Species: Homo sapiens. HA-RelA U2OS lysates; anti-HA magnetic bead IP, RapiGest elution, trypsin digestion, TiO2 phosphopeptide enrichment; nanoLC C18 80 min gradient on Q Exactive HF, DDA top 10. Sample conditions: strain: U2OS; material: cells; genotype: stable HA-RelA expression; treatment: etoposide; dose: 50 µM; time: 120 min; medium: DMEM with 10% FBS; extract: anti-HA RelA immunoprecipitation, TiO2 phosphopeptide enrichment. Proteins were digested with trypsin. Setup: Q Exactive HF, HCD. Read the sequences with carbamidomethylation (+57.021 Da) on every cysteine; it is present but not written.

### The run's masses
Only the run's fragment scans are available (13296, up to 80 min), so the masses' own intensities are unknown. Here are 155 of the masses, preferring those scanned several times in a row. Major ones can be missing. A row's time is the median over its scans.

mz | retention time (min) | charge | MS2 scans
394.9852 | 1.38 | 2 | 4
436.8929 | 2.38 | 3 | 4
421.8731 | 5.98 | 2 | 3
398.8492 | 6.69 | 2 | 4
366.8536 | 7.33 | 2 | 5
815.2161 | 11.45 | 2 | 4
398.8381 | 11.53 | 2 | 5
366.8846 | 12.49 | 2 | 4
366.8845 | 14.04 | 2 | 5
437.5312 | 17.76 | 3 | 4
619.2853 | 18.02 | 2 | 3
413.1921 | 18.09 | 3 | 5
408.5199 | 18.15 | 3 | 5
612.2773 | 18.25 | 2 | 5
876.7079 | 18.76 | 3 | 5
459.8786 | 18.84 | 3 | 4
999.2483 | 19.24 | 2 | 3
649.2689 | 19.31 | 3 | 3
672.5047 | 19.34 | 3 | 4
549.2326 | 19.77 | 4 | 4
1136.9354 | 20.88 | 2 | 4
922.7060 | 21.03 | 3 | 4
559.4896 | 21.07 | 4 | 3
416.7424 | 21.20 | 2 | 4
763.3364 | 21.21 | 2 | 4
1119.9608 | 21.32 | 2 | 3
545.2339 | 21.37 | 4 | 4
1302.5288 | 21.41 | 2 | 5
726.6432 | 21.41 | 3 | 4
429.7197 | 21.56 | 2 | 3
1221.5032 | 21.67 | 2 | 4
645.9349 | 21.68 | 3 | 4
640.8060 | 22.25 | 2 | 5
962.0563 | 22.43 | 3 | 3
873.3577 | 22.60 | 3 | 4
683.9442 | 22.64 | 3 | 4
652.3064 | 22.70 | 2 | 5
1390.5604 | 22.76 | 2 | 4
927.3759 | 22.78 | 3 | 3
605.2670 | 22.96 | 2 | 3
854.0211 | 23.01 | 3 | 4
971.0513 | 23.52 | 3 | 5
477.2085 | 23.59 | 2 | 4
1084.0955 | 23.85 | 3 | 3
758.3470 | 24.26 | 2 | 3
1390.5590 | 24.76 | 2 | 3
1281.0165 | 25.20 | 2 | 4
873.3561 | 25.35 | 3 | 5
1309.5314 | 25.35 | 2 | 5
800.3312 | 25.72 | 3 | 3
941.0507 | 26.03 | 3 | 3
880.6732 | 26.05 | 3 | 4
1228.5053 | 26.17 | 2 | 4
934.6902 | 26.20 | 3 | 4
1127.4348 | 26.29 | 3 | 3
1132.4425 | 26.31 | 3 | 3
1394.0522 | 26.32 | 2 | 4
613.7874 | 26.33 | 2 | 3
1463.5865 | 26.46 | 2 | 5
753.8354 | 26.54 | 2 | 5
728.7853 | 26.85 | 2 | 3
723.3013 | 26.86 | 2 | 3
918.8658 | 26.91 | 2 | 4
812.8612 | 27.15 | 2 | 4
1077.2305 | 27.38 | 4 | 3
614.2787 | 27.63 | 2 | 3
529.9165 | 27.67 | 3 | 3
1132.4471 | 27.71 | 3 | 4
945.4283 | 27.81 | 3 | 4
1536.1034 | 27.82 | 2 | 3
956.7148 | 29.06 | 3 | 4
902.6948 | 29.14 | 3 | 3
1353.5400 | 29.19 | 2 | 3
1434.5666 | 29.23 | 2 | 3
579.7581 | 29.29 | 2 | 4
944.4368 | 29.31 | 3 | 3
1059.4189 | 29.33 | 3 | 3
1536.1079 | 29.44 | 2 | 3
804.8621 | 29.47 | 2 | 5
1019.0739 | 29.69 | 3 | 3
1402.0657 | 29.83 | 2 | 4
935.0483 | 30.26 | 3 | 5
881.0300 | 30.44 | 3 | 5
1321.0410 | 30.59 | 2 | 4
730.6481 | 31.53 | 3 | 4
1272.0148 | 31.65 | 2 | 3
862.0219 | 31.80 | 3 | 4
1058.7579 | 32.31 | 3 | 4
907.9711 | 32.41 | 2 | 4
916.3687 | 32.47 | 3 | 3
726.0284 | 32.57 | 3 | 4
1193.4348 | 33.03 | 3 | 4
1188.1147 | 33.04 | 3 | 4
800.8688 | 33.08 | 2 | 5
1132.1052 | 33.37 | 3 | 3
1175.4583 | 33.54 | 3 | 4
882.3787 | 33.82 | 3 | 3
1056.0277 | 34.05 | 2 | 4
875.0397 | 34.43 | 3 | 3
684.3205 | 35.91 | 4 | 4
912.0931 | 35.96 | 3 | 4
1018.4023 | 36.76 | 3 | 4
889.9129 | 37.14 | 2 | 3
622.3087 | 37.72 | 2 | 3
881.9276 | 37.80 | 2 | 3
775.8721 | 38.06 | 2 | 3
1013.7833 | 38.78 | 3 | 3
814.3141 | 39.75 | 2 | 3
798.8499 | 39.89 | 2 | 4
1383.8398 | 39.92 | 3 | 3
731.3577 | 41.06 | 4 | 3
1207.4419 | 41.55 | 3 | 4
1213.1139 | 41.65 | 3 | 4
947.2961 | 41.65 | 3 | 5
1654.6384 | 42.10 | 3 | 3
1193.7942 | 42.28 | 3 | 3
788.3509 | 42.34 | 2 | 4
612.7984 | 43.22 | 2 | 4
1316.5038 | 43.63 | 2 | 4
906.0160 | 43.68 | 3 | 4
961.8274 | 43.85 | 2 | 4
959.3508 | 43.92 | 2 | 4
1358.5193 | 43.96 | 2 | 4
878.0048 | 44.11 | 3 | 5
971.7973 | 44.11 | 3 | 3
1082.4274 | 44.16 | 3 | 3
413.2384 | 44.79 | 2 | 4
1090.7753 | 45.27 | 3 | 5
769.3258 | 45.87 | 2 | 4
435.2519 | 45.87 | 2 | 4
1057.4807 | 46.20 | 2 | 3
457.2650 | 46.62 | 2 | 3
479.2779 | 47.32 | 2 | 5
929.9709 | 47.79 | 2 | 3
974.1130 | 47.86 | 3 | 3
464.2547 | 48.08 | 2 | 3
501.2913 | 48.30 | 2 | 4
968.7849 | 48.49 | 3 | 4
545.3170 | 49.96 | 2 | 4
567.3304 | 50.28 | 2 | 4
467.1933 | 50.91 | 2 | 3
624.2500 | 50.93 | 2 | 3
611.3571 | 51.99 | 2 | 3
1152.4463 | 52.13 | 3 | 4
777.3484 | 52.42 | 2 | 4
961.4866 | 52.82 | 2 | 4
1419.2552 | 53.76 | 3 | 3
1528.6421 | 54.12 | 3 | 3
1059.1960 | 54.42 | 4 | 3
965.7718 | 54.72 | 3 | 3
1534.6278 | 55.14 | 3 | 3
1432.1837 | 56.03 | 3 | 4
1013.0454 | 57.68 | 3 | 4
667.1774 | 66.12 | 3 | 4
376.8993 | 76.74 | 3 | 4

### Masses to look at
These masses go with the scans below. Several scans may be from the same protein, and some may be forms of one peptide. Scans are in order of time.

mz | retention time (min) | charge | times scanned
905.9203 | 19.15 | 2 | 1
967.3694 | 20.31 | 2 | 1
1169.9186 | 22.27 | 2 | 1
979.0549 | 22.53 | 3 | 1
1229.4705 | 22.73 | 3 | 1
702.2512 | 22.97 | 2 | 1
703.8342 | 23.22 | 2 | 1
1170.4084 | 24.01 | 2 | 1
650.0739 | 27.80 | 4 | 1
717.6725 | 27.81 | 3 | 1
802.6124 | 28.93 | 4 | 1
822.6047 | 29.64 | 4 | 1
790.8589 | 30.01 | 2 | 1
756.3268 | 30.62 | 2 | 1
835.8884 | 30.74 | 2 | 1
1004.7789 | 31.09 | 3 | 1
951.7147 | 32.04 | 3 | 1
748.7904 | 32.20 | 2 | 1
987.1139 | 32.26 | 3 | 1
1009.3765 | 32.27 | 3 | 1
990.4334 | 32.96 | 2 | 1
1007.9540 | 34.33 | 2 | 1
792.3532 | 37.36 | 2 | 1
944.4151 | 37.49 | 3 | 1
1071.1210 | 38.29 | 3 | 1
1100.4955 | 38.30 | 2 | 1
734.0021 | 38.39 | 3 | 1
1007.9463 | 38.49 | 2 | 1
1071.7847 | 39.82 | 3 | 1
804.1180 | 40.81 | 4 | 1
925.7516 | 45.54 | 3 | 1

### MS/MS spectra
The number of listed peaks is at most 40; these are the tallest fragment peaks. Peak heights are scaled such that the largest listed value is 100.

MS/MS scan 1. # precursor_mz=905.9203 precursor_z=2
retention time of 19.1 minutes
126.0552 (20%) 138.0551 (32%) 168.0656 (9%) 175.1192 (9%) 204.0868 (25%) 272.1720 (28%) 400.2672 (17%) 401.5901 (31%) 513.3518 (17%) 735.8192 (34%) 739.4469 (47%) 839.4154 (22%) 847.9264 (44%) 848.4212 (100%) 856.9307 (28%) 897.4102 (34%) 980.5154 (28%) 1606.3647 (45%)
What it could be:
#1 QQSSSSKGDS(+79.97)PELKPR (85%)
From: Disabled homolog 2-interacting protein (DAB2IP, Q5VWQ8)
Annotated peaks:
175.1192	y1
272.1720	y2
400.2672	y3
513.3518	y4
739.4469	y6
980.5154	y9-H3PO4
856.9307	p-H3PO4^2
897.4102	p-NH3^2

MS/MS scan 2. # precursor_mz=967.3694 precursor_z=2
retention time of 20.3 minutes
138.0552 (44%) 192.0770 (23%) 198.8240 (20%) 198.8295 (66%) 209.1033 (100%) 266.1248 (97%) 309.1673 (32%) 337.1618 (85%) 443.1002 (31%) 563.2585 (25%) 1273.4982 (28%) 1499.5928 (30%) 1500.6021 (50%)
What it could be:
#1 AHGAPEPEGEDEKSGPCS(+79.97) (80%)
#2 AHGAPEPEGEDEKS(+79.97)GPCS (10%)
From: NF-kappa-B inhibitor beta (NFKBIB, Q15653)
Annotated peaks (best match):
443.1002	y3
209.1033	b2
266.1248	b3
337.1618	b4
563.2585	b6
1273.4982	y12-H3PO4
1499.5928	y14-H3PO4
309.1673	a4
1500.6021	y14-H3PO4 13C

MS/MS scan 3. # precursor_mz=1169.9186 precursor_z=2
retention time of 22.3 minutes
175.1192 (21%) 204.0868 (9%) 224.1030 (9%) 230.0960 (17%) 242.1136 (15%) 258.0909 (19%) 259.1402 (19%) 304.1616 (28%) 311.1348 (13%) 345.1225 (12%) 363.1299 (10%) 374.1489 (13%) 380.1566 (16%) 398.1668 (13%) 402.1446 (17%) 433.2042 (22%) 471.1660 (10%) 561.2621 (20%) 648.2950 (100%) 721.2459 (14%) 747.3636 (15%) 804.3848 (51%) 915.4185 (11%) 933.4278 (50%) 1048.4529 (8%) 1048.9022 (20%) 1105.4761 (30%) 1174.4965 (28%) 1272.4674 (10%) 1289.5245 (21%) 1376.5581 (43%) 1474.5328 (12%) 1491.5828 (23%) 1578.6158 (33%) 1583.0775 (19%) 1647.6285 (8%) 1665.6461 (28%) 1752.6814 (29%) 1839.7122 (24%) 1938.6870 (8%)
What it could be:
#1 SGPCSSSSDSDS(+79.97)GDEGVSQEER (99%)
From: a variant or close relative of NF-kappa-B inhibitor beta (NFKBIB, Q15653)
Annotated peaks:
175.1192	y1
304.1616	y2
433.2042	y3
561.2621	y4
648.2950	y5
747.3636	y6
804.3848	y7
933.4278	y8
1048.4529	y9
1105.4761	y10
1272.4674	y11
1474.5328	y13
242.1136	b3
402.1446	b4
915.4185	y8-H2O
1174.4965	y11-H3PO4
1289.5245	y12-H3PO4
1376.5581	y13-H3PO4
1491.5828	y14-H3PO4
1578.6158	y15-H3PO4
1665.6461	y16-H3PO4
1752.6814	y17-H3PO4
1839.7122	y18-H3PO4
1048.9022	y20-H3PO4^2
224.1030	b3-H2O
471.1660	b5-H2O
374.1489	a4
230.0960	internal-PC-CO
258.0909	internal-PC
345.1225	internal-PCS

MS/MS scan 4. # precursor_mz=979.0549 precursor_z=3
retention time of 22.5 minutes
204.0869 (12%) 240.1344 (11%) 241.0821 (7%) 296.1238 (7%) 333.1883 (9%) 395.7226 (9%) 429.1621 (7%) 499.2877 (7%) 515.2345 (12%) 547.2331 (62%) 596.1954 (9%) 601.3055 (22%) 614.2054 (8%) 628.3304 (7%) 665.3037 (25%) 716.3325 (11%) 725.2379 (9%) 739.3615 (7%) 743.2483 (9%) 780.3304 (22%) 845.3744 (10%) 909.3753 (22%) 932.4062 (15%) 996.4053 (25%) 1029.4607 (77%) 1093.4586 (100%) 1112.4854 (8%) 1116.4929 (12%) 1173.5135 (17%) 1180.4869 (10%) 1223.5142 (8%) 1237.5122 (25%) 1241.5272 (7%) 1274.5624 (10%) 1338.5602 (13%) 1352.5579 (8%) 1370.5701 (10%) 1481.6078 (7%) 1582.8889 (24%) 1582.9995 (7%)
What it could be:
#1 EKLQEEGGGS(+79.97)DEEETGSPSEDGM(+15.99)QSAR (99%)
From: Periodic tryptophan protein 1 homolog (PWP1, Q13610)
Annotated peaks:
333.1883	y3
665.3037	y6
780.3304	y7
909.3753	y8
996.4053	y9
1093.4586	y10
547.2331	y10^2
1180.4869	y11
1237.5122	y12
1338.5602	y13
499.2877	b4
628.3304	b5
601.3055	y6-CH4SO
716.3325	y7-CH4SO
845.3744	y8-CH4SO
932.4062	y9-CH4SO
1029.4607	y10-CH4SO
515.2345	y10-CH4SO^2
1116.4929	y11-CH4SO
1173.5135	y12-CH4SO
1274.5624	y13-CH4SO
240.1344	b2-H2O
739.3615	b6-H2O
1112.4854	b11-H3PO4
1241.5272	b12-H3PO4
1370.5701	b13-H3PO4
429.1621	internal-PSED

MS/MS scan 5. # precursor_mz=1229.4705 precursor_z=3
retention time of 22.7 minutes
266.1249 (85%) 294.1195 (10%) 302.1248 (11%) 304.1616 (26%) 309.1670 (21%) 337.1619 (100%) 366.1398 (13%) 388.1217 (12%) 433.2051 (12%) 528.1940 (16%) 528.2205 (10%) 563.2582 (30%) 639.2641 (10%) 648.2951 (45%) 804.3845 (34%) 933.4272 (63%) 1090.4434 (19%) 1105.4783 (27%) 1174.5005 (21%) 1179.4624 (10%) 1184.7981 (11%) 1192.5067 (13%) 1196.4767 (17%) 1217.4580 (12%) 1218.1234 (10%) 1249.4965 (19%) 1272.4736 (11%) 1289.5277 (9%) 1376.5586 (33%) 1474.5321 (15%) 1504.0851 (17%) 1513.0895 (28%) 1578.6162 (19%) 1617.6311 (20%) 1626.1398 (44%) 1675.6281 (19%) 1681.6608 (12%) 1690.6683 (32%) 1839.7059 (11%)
What it could be:
#1 AHGAPEPEGEDEKSGPCSSSSDSDS(+79.97)GDEGVSQEER picked at isotope +1 (85%)
#2 AHGAPEPEGEDEKSGPCSSSSDS(+79.97)DSGDEGVSQEER picked at isotope +1 (5%)
From: a variant or close relative of NF-kappa-B inhibitor beta (NFKBIB, Q15653)
Annotated peaks (best match):
304.1616	y2
433.2051	y3
648.2951	y5
804.3845	y7
933.4272	y8
1105.4783	y10
1272.4736	y11
1474.5321	y13
266.1249	b3
337.1619	b4
563.2582	b6
1090.4434	b11
1174.5005	y11-H3PO4
1289.5277	y12-H3PO4
1376.5586	y13-H3PO4
1578.6162	y15-H3PO4
1839.7059	y18-H3PO4
1249.4965	y24-H3PO4^2
1513.0895	y29-H3PO4^2
1626.1398	y31-H3PO4^2
309.1670	a4
1196.4767	p-H3PO4^3
528.1940	internal-PEGED
639.2641	internal-PEPEGE

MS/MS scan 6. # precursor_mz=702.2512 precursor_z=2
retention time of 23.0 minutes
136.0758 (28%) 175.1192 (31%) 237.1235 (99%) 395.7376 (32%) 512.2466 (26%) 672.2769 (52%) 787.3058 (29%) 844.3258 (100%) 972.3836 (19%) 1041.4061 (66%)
What it could be:
#1 TYS(+79.97)QGDCSYSR (95%)
From: DnaJ homolog subfamily C member 30, mitochondrial (DNAJC30, Q96LL9)
Annotated peaks:
175.1192	y1
512.2466	y4
672.2769	y5
787.3058	y6
844.3258	y7
972.3836	y8
1041.4061	y9-H3PO4
237.1235	a2
136.0758	imm Y

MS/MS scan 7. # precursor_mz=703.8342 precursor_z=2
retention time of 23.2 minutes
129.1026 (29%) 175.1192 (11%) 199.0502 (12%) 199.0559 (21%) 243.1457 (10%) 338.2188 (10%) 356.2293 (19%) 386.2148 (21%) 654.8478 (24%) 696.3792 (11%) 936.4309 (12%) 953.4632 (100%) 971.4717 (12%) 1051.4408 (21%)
What it could be:
#1 KNIPCAAVS(+79.97)PNR (90%)
From: Krueppel-like factor 10 (KLF10, Q13118)
Annotated peaks:
175.1192	y1
386.2148	y3
1051.4408	y9
243.1457	b2
356.2293	b3
696.3792	y7-H3PO4
953.4632	y9-H3PO4
338.2188	b3-H2O
654.8478	p-H3PO4^2

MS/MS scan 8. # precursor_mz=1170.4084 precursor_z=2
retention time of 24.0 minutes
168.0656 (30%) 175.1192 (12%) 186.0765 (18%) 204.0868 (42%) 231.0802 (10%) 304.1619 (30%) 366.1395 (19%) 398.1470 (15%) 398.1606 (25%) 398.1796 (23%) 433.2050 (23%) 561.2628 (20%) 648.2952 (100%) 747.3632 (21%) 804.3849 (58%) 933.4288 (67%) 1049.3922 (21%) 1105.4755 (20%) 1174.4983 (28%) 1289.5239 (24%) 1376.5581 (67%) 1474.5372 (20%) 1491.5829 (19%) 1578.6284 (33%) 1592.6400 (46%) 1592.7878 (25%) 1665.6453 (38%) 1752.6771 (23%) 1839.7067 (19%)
What it could be:
#1 SGPCSSSSDSDS(+79.97)GDEGVSQEER picked at isotope +1 (90%)
From: a variant or close relative of NF-kappa-B inhibitor beta (NFKBIB, Q15653)
Annotated peaks:
175.1192	y1
304.1619	y2
433.2050	y3
561.2628	y4
648.2952	y5
747.3632	y6
804.3849	y7
933.4288	y8
1105.4755	y10
1474.5372	y13
1174.4983	y11-H3PO4
1289.5239	y12-H3PO4
1376.5581	y13-H3PO4
1491.5829	y14-H3PO4
1578.6284	y15-H3PO4
1665.6453	y16-H3PO4
1752.6771	y17-H3PO4
1839.7067	y18-H3PO4

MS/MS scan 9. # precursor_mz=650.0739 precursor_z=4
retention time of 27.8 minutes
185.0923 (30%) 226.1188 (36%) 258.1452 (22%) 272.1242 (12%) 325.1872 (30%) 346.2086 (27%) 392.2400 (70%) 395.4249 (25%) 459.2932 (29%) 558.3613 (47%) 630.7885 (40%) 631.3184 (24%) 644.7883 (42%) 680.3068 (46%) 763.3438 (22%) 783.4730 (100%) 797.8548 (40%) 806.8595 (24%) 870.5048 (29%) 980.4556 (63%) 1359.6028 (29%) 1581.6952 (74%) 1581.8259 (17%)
What it could be:
#1 TDSQSVRHS(+79.97)PIAPSSPSPQVLAQK (50%)
#2 TDS(+79.97)QSVRHSPIAPSSPSPQVLAQK (20%)
#3 TDSQS(+79.97)VRHSPIAPSSPSPQVLAQK (15%)
From: Inner centromere protein (INCENP, Q9NQS7)
Annotated peaks (best match):
346.2086	y3
459.2932	y4
558.3613	y5
783.4730	y7
392.2400	y7^2
870.5048	y8
644.7883	b11^2
1359.6028	b12
680.3068	b12^2
258.1452	y2-NH3
980.4556	b9-H3PO4
631.3184	b12-H3PO4^2
763.3438	b14-H2O^2
806.8595	b15-H2O^2
185.0923	internal-PS
226.1188	internal-PQ
272.1242	internal-PSS
325.1872	internal-PQV

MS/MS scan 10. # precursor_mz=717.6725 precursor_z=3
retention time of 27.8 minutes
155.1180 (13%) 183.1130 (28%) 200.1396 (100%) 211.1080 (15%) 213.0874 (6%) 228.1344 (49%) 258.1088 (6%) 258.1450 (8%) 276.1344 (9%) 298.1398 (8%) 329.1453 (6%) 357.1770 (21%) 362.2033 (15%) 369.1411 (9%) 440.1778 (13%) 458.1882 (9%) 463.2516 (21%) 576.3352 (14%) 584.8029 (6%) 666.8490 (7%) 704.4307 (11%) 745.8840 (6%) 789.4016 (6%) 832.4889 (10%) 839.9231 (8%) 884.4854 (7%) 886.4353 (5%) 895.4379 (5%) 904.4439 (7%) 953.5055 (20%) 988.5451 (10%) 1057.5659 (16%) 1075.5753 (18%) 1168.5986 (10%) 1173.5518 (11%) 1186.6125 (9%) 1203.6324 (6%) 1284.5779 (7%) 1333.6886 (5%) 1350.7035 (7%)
What it could be:
#1 NLETSSAFQSSS(+79.97)QKLTSQK (50%)
#2 NLETSSAFQSS(+79.97)SQKLTSQK (40%)
#3 NLETSSAFQS(+79.97)SSQKLTSQK (5%)
From: Zinc finger protein 281 (ZNF281, Q9Y2X9)
Annotated peaks (best match):
362.2033	y3
463.2516	y4
576.3352	y5
704.4307	y6
832.4889	y7
1173.5518	y10
228.1344	b2
357.1770	b3
258.1450	y2-NH3
988.5451	y9-H3PO4
1075.5753	y10-H3PO4
1203.6324	y11-H3PO4
1284.5779	y11-NH3
1350.7035	y12-H3PO4
211.1080	b2-NH3
200.1396	a2
276.1344	internal-FQ

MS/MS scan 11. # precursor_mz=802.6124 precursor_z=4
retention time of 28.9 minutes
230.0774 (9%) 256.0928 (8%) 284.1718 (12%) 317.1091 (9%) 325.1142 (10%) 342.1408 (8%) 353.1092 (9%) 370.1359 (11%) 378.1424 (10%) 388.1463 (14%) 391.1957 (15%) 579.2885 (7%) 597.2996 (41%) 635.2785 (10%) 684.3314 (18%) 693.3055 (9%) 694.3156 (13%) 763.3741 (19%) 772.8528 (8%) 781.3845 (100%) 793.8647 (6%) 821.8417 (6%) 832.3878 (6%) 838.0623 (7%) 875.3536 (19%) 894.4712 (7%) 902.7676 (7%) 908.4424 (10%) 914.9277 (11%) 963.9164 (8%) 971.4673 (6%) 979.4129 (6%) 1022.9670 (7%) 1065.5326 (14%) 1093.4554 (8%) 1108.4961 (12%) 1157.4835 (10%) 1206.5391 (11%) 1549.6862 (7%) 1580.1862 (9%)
What it could be:
#1 GGDSAPLS(+79.97)PGDKEDASHQEALGNLPSPSEHK (75%)
#2 GGDSAPLSPGDKEDAS(+79.97)HQEALGNLPSPSEHK (15%)
From: Rho guanine nucleotide exchange factor 40 (ARHGEF40, Q8TER5)
Annotated peaks (best match):
284.1718	y2
597.2996	y5
684.3314	y6
781.3845	y7
391.1957	y7^2
894.4712	y8
1065.5326	y10
230.0774	b3
317.1091	b4
388.1463	b5
1157.4835	b23^2
579.2885	y5-H2O
763.3741	y7-H2O
370.1359	b5-H2O
1022.9670	b21-H3PO4^2
1108.4961	b23-H3PO4^2
378.1424	internal-PLS(+79.97)
635.2785	internal-PSPSEH

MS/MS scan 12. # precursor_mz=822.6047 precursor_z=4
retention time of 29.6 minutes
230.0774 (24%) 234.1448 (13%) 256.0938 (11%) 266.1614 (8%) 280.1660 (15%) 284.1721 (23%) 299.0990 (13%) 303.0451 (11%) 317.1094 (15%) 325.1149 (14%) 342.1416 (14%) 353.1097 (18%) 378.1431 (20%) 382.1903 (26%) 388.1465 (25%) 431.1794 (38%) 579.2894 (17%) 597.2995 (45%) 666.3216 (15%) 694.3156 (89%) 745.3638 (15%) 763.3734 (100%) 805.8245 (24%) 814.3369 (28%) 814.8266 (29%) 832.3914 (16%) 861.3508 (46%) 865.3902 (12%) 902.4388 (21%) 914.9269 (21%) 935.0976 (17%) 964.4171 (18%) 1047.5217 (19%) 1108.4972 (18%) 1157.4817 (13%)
What it could be:
#1 GGDSAPLS(+79.97)PGDKEDASHQEALGNLPS(+79.97)PSEHK (75%)
#2 GGDSAPLSPGDKEDAS(+79.97)HQEALGNLPS(+79.97)PSEHK (10%)
From: Rho guanine nucleotide exchange factor 40 (ARHGEF40, Q8TER5)
Annotated peaks (best match):
284.1721	y2
597.2995	y5
861.3508	y7
431.1794	y7^2
230.0774	b3
317.1094	b4
388.1465	b5
1157.4817	b23^2
266.1614	y2-H2O
579.2894	y5-H2O
666.3216	y6-H3PO4
763.3734	y7-H3PO4
382.1903	y7-H3PO4^2
1047.5217	y10-H3PO4
299.0990	b4-H2O
1108.4972	b23-H3PO4^2
378.1431	internal-PLS(+79.97)

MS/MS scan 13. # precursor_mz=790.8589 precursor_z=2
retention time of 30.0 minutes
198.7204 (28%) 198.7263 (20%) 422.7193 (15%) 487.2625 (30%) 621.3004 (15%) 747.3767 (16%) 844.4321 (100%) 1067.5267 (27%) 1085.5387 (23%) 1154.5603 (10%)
What it could be:
#1 AGSIS(+79.97)PGSPPYPQSR (75%)
#2 AGSISPGS(+79.97)PPYPQSR (15%)
From: Tensin-2 (TNS2, Q63HR2)
Annotated peaks (best match):
487.2625	y4
747.3767	y6
844.4321	y7
422.7193	y7^2
1085.5387	y10
1067.5267	y10-H2O
1154.5603	y11-H3PO4

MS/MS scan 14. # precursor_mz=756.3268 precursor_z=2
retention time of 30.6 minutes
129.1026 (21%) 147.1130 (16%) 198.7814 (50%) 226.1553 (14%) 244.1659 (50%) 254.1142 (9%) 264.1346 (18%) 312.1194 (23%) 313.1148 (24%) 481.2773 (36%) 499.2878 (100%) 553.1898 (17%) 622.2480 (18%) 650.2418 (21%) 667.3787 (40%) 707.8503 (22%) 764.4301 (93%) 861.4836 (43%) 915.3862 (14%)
What it could be:
#1 (-17.03)-QEAGDS(+79.97)PPPAPGTPK (99%)
From: Transcription initiation factor TFIID subunit 6 (TAF6, P49848)
Annotated peaks:
147.1130	y1
244.1659	y2
499.2878	y5
667.3787	y7
764.4301	y8
861.4836	y9
312.1194	b3
129.1026	y1-H2O
226.1553	y2-H2O
481.2773	y5-H2O
553.1898	b6-H3PO4
650.2418	b7-H3PO4
915.3862	b10-H3PO4

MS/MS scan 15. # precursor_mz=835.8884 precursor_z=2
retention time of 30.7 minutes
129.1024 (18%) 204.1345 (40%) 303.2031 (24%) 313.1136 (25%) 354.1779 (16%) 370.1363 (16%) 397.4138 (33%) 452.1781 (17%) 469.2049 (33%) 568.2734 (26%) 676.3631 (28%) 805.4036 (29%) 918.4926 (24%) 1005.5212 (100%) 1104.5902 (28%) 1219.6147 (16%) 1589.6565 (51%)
What it could be:
#1 VGS(+79.97)QDVSLESSQAVGK (99%)
From: Terminal nucleotidyltransferase 4B (TENT4B, Q8NDF8)
Annotated peaks:
204.1345	y2
303.2031	y3
676.3631	y7
805.4036	y8
918.4926	y9
1005.5212	y10
1104.5902	y11
1219.6147	y12
354.1779	b4-H3PO4
469.2049	b5-H3PO4
568.2734	b6-H3PO4
129.1024	a2

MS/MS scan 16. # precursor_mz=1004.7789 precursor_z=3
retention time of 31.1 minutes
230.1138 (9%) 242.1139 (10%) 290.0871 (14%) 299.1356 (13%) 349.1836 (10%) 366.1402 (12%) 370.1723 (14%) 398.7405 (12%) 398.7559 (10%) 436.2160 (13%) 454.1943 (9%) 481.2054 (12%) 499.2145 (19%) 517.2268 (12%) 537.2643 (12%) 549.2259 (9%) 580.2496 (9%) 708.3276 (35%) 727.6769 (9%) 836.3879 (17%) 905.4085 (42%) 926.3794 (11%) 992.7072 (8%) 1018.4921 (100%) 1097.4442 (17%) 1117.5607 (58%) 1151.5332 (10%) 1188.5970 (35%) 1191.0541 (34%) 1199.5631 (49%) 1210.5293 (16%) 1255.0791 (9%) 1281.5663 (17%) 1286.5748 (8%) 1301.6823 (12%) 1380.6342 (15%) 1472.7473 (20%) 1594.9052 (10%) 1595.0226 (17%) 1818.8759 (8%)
What it could be:
#1 GATSAEPGSSNHTNMGNLAVLS(+79.97)QGNTSSSR (90%)
From: Zinc finger protein 281 (ZNF281, Q9Y2X9)
Annotated peaks:
349.1836	y3
436.2160	y4
537.2643	y5
708.3276	y7
836.3879	y8
1286.5748	y12
230.1138	b3
517.2268	b6
905.4085	y9-H3PO4
1018.4921	y10-H3PO4
1117.5607	y11-H3PO4
1188.5970	y12-H3PO4
1301.6823	y13-H3PO4
1472.7473	y15-H3PO4
1818.8759	y18-H3PO4
1199.5631	y24-H3PO4^2
299.1356	b4-H2O
370.1723	b5-H2O
499.2145	b6-H2O
242.1139	internal-PGS
580.2496	internal-PGSSNH

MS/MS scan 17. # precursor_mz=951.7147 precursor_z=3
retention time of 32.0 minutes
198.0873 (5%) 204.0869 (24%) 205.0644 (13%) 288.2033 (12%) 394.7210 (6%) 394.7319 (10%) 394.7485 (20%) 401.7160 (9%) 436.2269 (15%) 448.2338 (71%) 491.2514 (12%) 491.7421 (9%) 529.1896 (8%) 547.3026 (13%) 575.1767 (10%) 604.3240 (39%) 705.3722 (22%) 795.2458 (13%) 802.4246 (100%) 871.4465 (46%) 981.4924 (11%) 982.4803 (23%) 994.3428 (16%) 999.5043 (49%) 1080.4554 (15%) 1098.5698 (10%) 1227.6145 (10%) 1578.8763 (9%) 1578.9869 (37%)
What it could be:
#1 M(+15.99)GSDGESDQASGTSSDEVQS(+79.97)PTGVCLR (99%)
From: Isoform 2 of Cyclin-dependent kinase 17 (CDK17, Q00537-2) (or a close relative)
Annotated peaks:
288.2033	y2
448.2338	y3
547.3026	y4
604.3240	y5
705.3722	y6
802.4246	y7
401.7160	y7^2
205.0644	b2
795.2458	b8
994.3428	b10
871.4465	y8-H3PO4
436.2269	y8-H3PO4^2
999.5043	y9-H3PO4
1080.4554	y9-NH3
1098.5698	y10-H3PO4
1227.6145	y11-H3PO4
529.1896	b6-CH4SO
575.1767	b6-H2O

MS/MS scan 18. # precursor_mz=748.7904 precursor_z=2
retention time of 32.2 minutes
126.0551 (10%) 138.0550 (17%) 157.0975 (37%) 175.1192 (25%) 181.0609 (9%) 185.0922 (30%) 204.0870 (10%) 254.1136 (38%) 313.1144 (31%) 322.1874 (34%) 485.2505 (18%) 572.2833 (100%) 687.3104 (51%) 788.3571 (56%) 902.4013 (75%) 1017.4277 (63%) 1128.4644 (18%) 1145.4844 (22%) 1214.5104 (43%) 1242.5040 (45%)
What it could be:
#1 SPS(+79.97)QDNTDSYFR (98%)
From: Ras GTPase-activating protein nGAP (RASAL2, Q9UJF2)
Annotated peaks:
175.1192	y1
322.1874	y2
485.2505	y3
572.2833	y4
687.3104	y5
788.3571	y6
902.4013	y7
1017.4277	y8
1145.4844	y9
185.0922	b2
1128.4644	y9-NH3
1214.5104	y10-H3PO4
254.1136	b3-H3PO4
157.0975	a2

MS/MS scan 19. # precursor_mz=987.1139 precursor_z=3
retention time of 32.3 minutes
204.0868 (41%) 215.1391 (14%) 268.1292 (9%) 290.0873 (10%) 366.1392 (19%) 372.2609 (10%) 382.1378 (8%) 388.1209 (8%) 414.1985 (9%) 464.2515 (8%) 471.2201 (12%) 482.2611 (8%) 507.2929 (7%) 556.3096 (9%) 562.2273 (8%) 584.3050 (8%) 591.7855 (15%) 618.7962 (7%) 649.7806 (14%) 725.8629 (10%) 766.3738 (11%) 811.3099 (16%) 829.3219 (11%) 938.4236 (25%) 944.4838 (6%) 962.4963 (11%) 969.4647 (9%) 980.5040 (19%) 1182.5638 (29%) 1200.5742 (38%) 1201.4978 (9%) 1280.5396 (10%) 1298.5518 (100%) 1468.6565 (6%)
What it could be:
#1 TLS(+79.97)PTPASATAPTSQGIPTSDEEST(+79.97)PKK (40%)
#2 TLS(+79.97)PTPASATAPTSQGIPTSDEES(+79.97)TPKK (25%)
#3 TLS(+79.97)PTPASATAPTSQGIPTS(+79.97)DEESTPKK (15%)
From: Inner centromere protein (INCENP, Q9NQS7), if the peptide is right
Annotated peaks (best match):
372.2609	y3
1201.4978	y10
1298.5518	y11
649.7806	y11^2
1468.6565	y13
215.1391	b2
382.1378	b3
1200.5742	y11-H3PO4
1280.5396	y11-H2O
482.2611	b5-H3PO4
562.2273	b5-H2O
980.5040	b11-H3PO4
414.1985	internal-PTSQ
471.2201	internal-PTSQG
584.3050	internal-PTSQGI

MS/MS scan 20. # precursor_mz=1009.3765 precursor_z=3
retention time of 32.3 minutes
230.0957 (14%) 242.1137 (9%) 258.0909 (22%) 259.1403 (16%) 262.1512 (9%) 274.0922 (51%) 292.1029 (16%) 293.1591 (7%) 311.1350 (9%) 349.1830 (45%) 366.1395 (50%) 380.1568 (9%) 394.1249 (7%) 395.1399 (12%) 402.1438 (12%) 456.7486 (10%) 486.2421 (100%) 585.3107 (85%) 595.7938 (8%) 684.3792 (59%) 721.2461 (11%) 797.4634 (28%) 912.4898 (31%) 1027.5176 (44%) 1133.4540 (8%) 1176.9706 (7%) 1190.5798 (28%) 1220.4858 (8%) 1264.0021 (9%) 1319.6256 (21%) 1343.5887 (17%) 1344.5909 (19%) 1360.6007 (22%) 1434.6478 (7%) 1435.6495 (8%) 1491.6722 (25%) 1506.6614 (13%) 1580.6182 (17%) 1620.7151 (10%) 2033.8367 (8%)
What it could be:
#1 SGPCSSSS(+79.97)DSDSGDEGDEYDDIVVHSSR (35%)
#2 SGPCSSSSDS(+79.97)DSGDEGDEYDDIVVHSSR (30%)
#3 SGPCSSSSDSDS(+79.97)GDEGDEYDDIVVHSSR (25%)
From: NF-kappa-B inhibitor beta (NFKBIB, Q15653)
Annotated peaks (best match):
262.1512	y2
349.1830	y3
486.2421	y4
585.3107	y5
293.1591	y5^2
684.3792	y6
797.4634	y7
912.4898	y8
456.7486	y8^2
1027.5176	y9
1190.5798	y10
595.7938	y10^2
1319.6256	y11
1434.6478	y12
1491.6722	y13
1620.7151	y14
242.1137	b3
402.1438	b4
1133.4540	y21-H3PO4^2
1176.9706	y22-H3PO4^2
1220.4858	y23-H3PO4^2
1264.0021	y24-H3PO4^2
230.0957	internal-PC-CO
258.0909	internal-PC
394.1249	internal-YDD
1435.6495	y12 13C

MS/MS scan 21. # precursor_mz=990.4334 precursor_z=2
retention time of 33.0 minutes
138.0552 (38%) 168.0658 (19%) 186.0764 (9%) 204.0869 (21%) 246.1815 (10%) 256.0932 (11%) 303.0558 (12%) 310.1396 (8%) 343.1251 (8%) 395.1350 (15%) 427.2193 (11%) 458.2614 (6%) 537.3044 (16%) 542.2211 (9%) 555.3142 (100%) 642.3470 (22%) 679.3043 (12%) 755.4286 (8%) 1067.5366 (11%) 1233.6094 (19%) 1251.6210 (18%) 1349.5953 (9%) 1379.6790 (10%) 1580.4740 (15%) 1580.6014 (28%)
What it could be:
#1 DSASAAGAPSS(+79.97)QDLSPPDVK (75%)
#2 DSASAAGAPS(+79.97)SQDLSPPDVK (15%)
From: Zinc finger translocation-associated protein (ZFTA, C9JLR9)
Annotated peaks (best match):
246.1815	y2
458.2614	y4
555.3142	y5
642.3470	y6
755.4286	y7
1349.5953	y12
537.3044	y5-H2O
1067.5366	y10-H3PO4
1251.6210	y12-H3PO4
1379.6790	y14-H3PO4
256.0932	b3-H2O
343.1251	b4-H2O
542.2211	b7-H2O
310.1396	internal-PPD

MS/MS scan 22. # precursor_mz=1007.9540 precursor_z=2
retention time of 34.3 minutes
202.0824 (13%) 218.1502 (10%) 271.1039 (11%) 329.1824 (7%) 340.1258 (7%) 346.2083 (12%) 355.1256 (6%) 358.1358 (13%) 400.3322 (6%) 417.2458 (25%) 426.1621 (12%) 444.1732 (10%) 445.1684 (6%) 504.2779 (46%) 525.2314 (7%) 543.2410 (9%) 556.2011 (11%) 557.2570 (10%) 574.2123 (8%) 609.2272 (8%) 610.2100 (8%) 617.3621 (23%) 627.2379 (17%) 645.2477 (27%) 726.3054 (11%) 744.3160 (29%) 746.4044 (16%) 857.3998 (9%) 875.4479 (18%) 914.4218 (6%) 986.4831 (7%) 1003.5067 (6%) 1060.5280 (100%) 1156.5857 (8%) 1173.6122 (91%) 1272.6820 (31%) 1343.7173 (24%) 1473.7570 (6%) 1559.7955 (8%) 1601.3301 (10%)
What it could be:
#1 SNS(+79.97)SSEAVLGQEELSAQAK (55%)
#2 SNSS(+79.97)SEAVLGQEELSAQAK (35%)
From: Rab11 family-interacting protein 5 (RAB11FIP5, Q9BXF6)
Annotated peaks (best match):
218.1502	y2
346.2083	y3
417.2458	y4
504.2779	y5
617.3621	y6
746.4044	y7
875.4479	y8
1003.5067	y9
1060.5280	y10
1173.6122	y11
1272.6820	y12
1343.7173	y13
1559.7955	y15
202.0824	b2
329.1824	y3-NH3
986.4831	y9-NH3
1156.5857	y11-NH3
271.1039	b3-H3PO4
358.1358	b4-H3PO4
445.1684	b5-H3PO4
574.2123	b6-H3PO4
645.2477	b7-H3PO4
744.3160	b8-H3PO4
857.3998	b9-H3PO4
914.4218	b10-H3PO4
444.1732	internal-GQEE

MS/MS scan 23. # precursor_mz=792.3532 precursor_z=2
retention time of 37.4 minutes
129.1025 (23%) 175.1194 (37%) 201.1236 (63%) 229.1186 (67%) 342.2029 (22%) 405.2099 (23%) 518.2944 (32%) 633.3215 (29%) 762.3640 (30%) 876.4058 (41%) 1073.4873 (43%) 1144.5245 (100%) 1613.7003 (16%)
What it could be:
#1 DLLAS(+79.97)QNEDLTER (99%)
From: Protein SLX4IP (SLX4IP, Q5VYV7)
Annotated peaks:
175.1194	y1
405.2099	y3
518.2944	y4
633.3215	y5
762.3640	y6
876.4058	y7
229.1186	b2
342.2029	b3
1073.4873	y9-H3PO4
1144.5245	y10-H3PO4
201.1236	a2

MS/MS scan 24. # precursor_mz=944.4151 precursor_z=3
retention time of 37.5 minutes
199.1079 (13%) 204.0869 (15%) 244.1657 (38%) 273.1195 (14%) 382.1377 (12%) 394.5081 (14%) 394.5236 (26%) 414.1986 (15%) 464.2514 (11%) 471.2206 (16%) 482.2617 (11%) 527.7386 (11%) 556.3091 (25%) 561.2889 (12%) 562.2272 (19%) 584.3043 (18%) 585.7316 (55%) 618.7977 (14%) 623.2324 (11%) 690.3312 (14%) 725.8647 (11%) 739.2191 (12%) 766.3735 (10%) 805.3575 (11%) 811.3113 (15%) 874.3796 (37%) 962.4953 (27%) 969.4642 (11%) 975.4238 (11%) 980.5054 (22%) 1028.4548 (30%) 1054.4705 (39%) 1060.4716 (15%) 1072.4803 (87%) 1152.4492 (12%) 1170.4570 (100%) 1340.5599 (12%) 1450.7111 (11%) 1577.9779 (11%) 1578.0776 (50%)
What it could be:
#1 TLS(+79.97)PTPASATAPTSQGIPTS(+79.97)DEESTPK (65%)
#2 T(+79.97)LSPTPASATAPTSQGIPTS(+79.97)DEESTPK (20%)
From: Inner centromere protein (INCENP, Q9NQS7)
Annotated peaks (best match):
244.1657	y2
561.2889	y5
690.3312	y6
805.3575	y7
1170.4570	y10
585.7316	y10^2
1340.5599	y12
382.1377	b3
874.3796	y8-H3PO4
975.4238	y9-H3PO4
1072.4803	y10-H3PO4
1152.4492	y10-H2O
482.2617	b5-H3PO4
562.2272	b5-H2O
980.5054	b11-H3PO4
1060.4716	b11-H2O
1450.7111	b16-H3PO4
199.1079	internal-PT
273.1195	internal-SQG
414.1986	internal-PTSQ
471.2206	internal-PTSQG
584.3043	internal-PTSQGI
739.2191	internal-PTS(+79.97)DEE

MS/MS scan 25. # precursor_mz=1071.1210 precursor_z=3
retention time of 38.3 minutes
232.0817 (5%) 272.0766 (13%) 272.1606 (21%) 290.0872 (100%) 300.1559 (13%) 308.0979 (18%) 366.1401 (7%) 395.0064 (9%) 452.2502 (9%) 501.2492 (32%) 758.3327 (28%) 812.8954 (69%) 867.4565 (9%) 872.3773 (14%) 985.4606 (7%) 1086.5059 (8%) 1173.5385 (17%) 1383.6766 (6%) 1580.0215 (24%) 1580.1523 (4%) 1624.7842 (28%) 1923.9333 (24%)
What it could be: unknown

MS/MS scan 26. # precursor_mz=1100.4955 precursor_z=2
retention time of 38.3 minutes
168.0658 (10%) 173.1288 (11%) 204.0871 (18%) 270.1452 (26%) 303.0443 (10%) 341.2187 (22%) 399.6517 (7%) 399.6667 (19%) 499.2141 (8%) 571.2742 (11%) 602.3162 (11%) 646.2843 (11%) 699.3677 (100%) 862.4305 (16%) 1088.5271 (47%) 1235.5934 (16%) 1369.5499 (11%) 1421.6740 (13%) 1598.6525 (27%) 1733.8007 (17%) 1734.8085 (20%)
What it could be:
#1 TVS(+79.97)VPSEGQFPEYPPEGATK (60%)
#2 T(+79.97)VSVPSEGQFPEYPPEGATK (25%)
From: Isoform 2 of Ras GTPase-activating protein nGAP (RASAL2, Q9UJF2-2)
Annotated peaks (best match):
602.3162	y6
699.3677	y7
862.4305	y8
1088.5271	y10
1235.5934	y11
1733.8007	y16
270.1452	b3-H3PO4
173.1288	a2
499.2141	internal-PSEGQ
646.2843	internal-PSEGQF
1734.8085	y16 13C

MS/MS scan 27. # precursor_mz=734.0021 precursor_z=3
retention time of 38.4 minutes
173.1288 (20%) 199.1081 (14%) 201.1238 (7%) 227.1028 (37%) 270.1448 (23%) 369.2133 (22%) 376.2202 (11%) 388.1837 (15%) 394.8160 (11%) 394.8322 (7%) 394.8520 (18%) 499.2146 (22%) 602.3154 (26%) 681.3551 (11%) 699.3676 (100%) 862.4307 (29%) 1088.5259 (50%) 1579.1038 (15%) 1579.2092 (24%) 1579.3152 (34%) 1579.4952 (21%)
What it could be:
#1 TVS(+79.97)VPSEGQFPEYPPEGATK (75%)
#2 TVSVPS(+79.97)EGQFPEYPPEGATK (15%)
From: Isoform 2 of Ras GTPase-activating protein nGAP (RASAL2, Q9UJF2-2)
Annotated peaks (best match):
376.2202	y4
602.3154	y6
699.3676	y7
862.4307	y8
1088.5259	y10
201.1238	b2
681.3551	y7-H2O
270.1448	b3-H3PO4
369.2133	b4-H3PO4
173.1288	a2
199.1081	internal-PE-CO
227.1028	internal-PE
499.2146	internal-PSEGQ

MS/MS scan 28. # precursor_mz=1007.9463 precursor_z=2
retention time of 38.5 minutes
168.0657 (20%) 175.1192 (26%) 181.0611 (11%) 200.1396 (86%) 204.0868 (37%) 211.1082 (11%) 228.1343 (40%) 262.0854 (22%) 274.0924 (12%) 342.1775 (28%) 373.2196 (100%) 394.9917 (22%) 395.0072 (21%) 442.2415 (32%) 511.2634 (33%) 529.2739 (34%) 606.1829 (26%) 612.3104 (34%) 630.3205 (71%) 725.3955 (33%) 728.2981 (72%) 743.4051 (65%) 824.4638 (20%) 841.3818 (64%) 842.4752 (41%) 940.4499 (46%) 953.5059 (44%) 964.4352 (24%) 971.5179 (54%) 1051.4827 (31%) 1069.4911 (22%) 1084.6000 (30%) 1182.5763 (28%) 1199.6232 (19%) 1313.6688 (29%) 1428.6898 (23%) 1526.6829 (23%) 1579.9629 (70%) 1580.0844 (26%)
What it could be:
#1 NINM(+15.99)DNDLEVLTSS(+79.97)PTR (95%)
From: Ubiquitin carboxyl-terminal hydrolase 16 (USP16, Q9Y5T5)
Annotated peaks:
175.1192	y1
373.2196	y3
728.2981	y6
841.3818	y7
940.4499	y8
1069.4911	y9
1182.5763	y10
1526.6829	y13
228.1343	b2
342.1775	b3
442.2415	y4-H3PO4
529.2739	y5-H3PO4
630.3205	y6-H3PO4
743.4051	y7-H3PO4
842.4752	y8-H3PO4
971.5179	y9-H3PO4
1051.4827	y9-H2O
1084.6000	y10-H3PO4
1199.6232	y11-H3PO4
1313.6688	y12-H3PO4
1428.6898	y13-H3PO4
211.1082	b2-NH3
200.1396	a2
262.0854	internal-NM(+15.99)

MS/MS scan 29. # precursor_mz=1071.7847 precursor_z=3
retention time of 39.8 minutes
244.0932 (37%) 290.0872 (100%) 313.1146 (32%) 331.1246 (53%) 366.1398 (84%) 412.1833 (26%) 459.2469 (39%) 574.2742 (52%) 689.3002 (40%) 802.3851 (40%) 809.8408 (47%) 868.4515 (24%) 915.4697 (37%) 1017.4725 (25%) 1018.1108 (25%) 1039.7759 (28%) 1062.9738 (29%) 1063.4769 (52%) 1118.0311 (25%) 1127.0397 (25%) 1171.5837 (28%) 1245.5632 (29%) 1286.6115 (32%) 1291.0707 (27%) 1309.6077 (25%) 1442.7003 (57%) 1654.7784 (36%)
What it could be:
#1 SSSSVSPSSNAPGSCS(+79.97)PDGVDQQLLDDFHR (75%)
#2 SSSSVSPSSNAPGS(+79.97)CSPDGVDQQLLDDFHR (10%)
From: Tyrosine-protein phosphatase non-receptor type 3 (PTPN3, P26045)
Annotated peaks (best match):
459.2469	y3
574.2742	y4
689.3002	y5
802.3851	y6
915.4697	y7
1171.5837	y9
1286.6115	y10
1442.7003	y12
1654.7784	y14
1062.9738	y19-H3PO4^2
1291.0707	y24-H3PO4^2
244.0932	b3-H2O
331.1246	b4-H2O
1063.4769	y19-H3PO4^2 13C

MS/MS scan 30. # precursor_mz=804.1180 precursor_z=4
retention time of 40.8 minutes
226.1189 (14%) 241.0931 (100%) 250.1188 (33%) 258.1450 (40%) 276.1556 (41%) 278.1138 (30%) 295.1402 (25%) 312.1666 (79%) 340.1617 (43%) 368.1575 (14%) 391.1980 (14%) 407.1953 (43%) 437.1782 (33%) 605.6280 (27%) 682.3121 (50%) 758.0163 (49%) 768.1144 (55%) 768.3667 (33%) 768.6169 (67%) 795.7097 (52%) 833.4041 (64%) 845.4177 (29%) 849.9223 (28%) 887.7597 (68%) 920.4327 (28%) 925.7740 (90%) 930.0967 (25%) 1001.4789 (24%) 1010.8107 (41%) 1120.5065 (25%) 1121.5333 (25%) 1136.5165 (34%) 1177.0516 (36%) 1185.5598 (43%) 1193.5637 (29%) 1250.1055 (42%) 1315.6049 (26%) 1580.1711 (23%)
What it could be: unknown

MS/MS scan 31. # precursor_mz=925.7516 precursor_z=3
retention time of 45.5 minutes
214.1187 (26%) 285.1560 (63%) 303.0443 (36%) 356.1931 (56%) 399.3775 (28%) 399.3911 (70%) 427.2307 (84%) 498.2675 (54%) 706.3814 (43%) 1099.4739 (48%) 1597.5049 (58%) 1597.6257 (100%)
What it could be:
#1 AAAAAAAATMALAAPSS(+79.97)PTPES(+79.97)PTM(+15.99)LTK (45%)
#2 AAAAAAAATMALAAPS(+79.97)SPTPES(+79.97)PTM(+15.99)LTK (20%)
#3 AAAAAAAATMALAAPSSPT(+79.97)PES(+79.97)PTM(+15.99)LTK (15%)
From: Inner centromere protein (INCENP, Q9NQS7)
Annotated peaks (best match):
706.3814	y6
1099.4739	y9
214.1187	b3
285.1560	b4
356.1931	b5
427.2307	b6
498.2675	b7

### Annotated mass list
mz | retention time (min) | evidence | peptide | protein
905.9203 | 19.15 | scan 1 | QQSSSSKGDS(+79.97)PELKPR | DAB2IP
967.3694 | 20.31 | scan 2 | AHGAPEPEGEDEKSGPCS(+79.97) (site uncertain) | NFKBIB
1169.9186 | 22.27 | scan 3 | SGPCSSSSDSDS(+79.97)GDEGVSQEER | a variant or close relative of NFKBIB
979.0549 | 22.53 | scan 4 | EKLQEEGGGS(+79.97)DEEETGSPSEDGM(+15.99)QSAR | PWP1
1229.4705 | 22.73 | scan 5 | AHGAPEPEGEDEKSGPCSSSSDSDS(+79.97)GDEGVSQEER picked at isotope +1 (site uncertain) | a variant or close relative of NFKBIB
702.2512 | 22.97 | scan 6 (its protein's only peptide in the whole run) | TYS(+79.97)QGDCSYSR | DNAJC30 (rests on one peptide)
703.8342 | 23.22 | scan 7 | KNIPCAAVS(+79.97)PNR | KLF10
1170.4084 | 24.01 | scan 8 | SGPCSSSSDSDS(+79.97)GDEGVSQEER picked at isotope +1 | a variant or close relative of NFKBIB
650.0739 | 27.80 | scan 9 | TDSQSVRHS(+79.97)PIAPSSPSPQVLAQK (site uncertain) | INCENP
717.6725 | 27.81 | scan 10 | NLETSSAFQSSS(+79.97)QKLTSQK (site uncertain) | ZNF281
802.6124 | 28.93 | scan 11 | GGDSAPLS(+79.97)PGDKEDASHQEALGNLPSPSEHK (site uncertain) | ARHGEF40
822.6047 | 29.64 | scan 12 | GGDSAPLS(+79.97)PGDKEDASHQEALGNLPS(+79.97)PSEHK (site uncertain) | ARHGEF40
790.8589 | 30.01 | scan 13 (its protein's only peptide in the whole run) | AGSIS(+79.97)PGSPPYPQSR (site uncertain) | TNS2 (rests on one peptide)
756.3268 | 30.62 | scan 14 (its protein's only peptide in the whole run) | (-17.03)-QEAGDS(+79.97)PPPAPGTPK | TAF6 (rests on one peptide)
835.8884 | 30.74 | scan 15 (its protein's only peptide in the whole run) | VGS(+79.97)QDVSLESSQAVGK | TENT4B (rests on one peptide)
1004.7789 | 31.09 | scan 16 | GATSAEPGSSNHTNMGNLAVLS(+79.97)QGNTSSSR | ZNF281
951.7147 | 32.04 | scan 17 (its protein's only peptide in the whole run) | M(+15.99)GSDGESDQASGTSSDEVQS(+79.97)PTGVCLR | CDK17 (or a close relative) (rests on one peptide)
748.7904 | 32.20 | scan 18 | SPS(+79.97)QDNTDSYFR | RASAL2
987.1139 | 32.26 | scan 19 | TLS(+79.97)PTPASATAPTSQGIPTSDEEST(+79.97)PKK (only a guess) | INCENP, if the peptide is right
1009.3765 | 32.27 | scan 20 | SGPCSSSS(+79.97)DSDSGDEGDEYDDIVVHSSR (site uncertain) | NFKBIB
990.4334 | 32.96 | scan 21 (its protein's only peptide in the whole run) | DSASAAGAPSS(+79.97)QDLSPPDVK (site uncertain) | ZFTA (rests on one peptide)
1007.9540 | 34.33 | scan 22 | SNS(+79.97)SSEAVLGQEELSAQAK (site uncertain) | RAB11FIP5
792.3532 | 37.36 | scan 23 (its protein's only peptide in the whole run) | DLLAS(+79.97)QNEDLTER | SLX4IP (rests on one peptide)
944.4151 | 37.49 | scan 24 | TLS(+79.97)PTPASATAPTSQGIPTS(+79.97)DEESTPK (site uncertain) | INCENP
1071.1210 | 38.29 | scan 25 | unknown | -
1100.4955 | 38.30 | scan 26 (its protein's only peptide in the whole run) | TVS(+79.97)VPSEGQFPEYPPEGATK (site uncertain) | RASAL2 (rests on one peptide)
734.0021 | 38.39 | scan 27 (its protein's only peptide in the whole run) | TVS(+79.97)VPSEGQFPEYPPEGATK (site uncertain) | RASAL2 (rests on one peptide)
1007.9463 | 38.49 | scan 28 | NINM(+15.99)DNDLEVLTSS(+79.97)PTR | USP16
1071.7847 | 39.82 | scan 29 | SSSSVSPSSNAPGSCS(+79.97)PDGVDQQLLDDFHR (site uncertain) | PTPN3
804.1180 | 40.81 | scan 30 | unknown | -
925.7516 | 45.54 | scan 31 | AAAAAAAATMALAAPSS(+79.97)PTPES(+79.97)PTM(+15.99)LTK (site uncertain) | INCENP

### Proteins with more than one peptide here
- Scans 2, 3, 5, 8 and 20: 4 peptides of NF-kappa-B inhibitor beta (NFKBIB, Q15653) or of its close relatives.
- Scans 9, 24 and 31: 3 peptides of Inner centromere protein (INCENP, Q9NQS7). These scans cover residues 127-154, 195-221 and 298-321 of its 918 residues. Scan 19 may belong here too.
- Scans 10 and 16: 2 peptides of Zinc finger protein 281 (ZNF281, Q9Y2X9). These scans cover residues 374-403 and 774-792 of its 895 residues.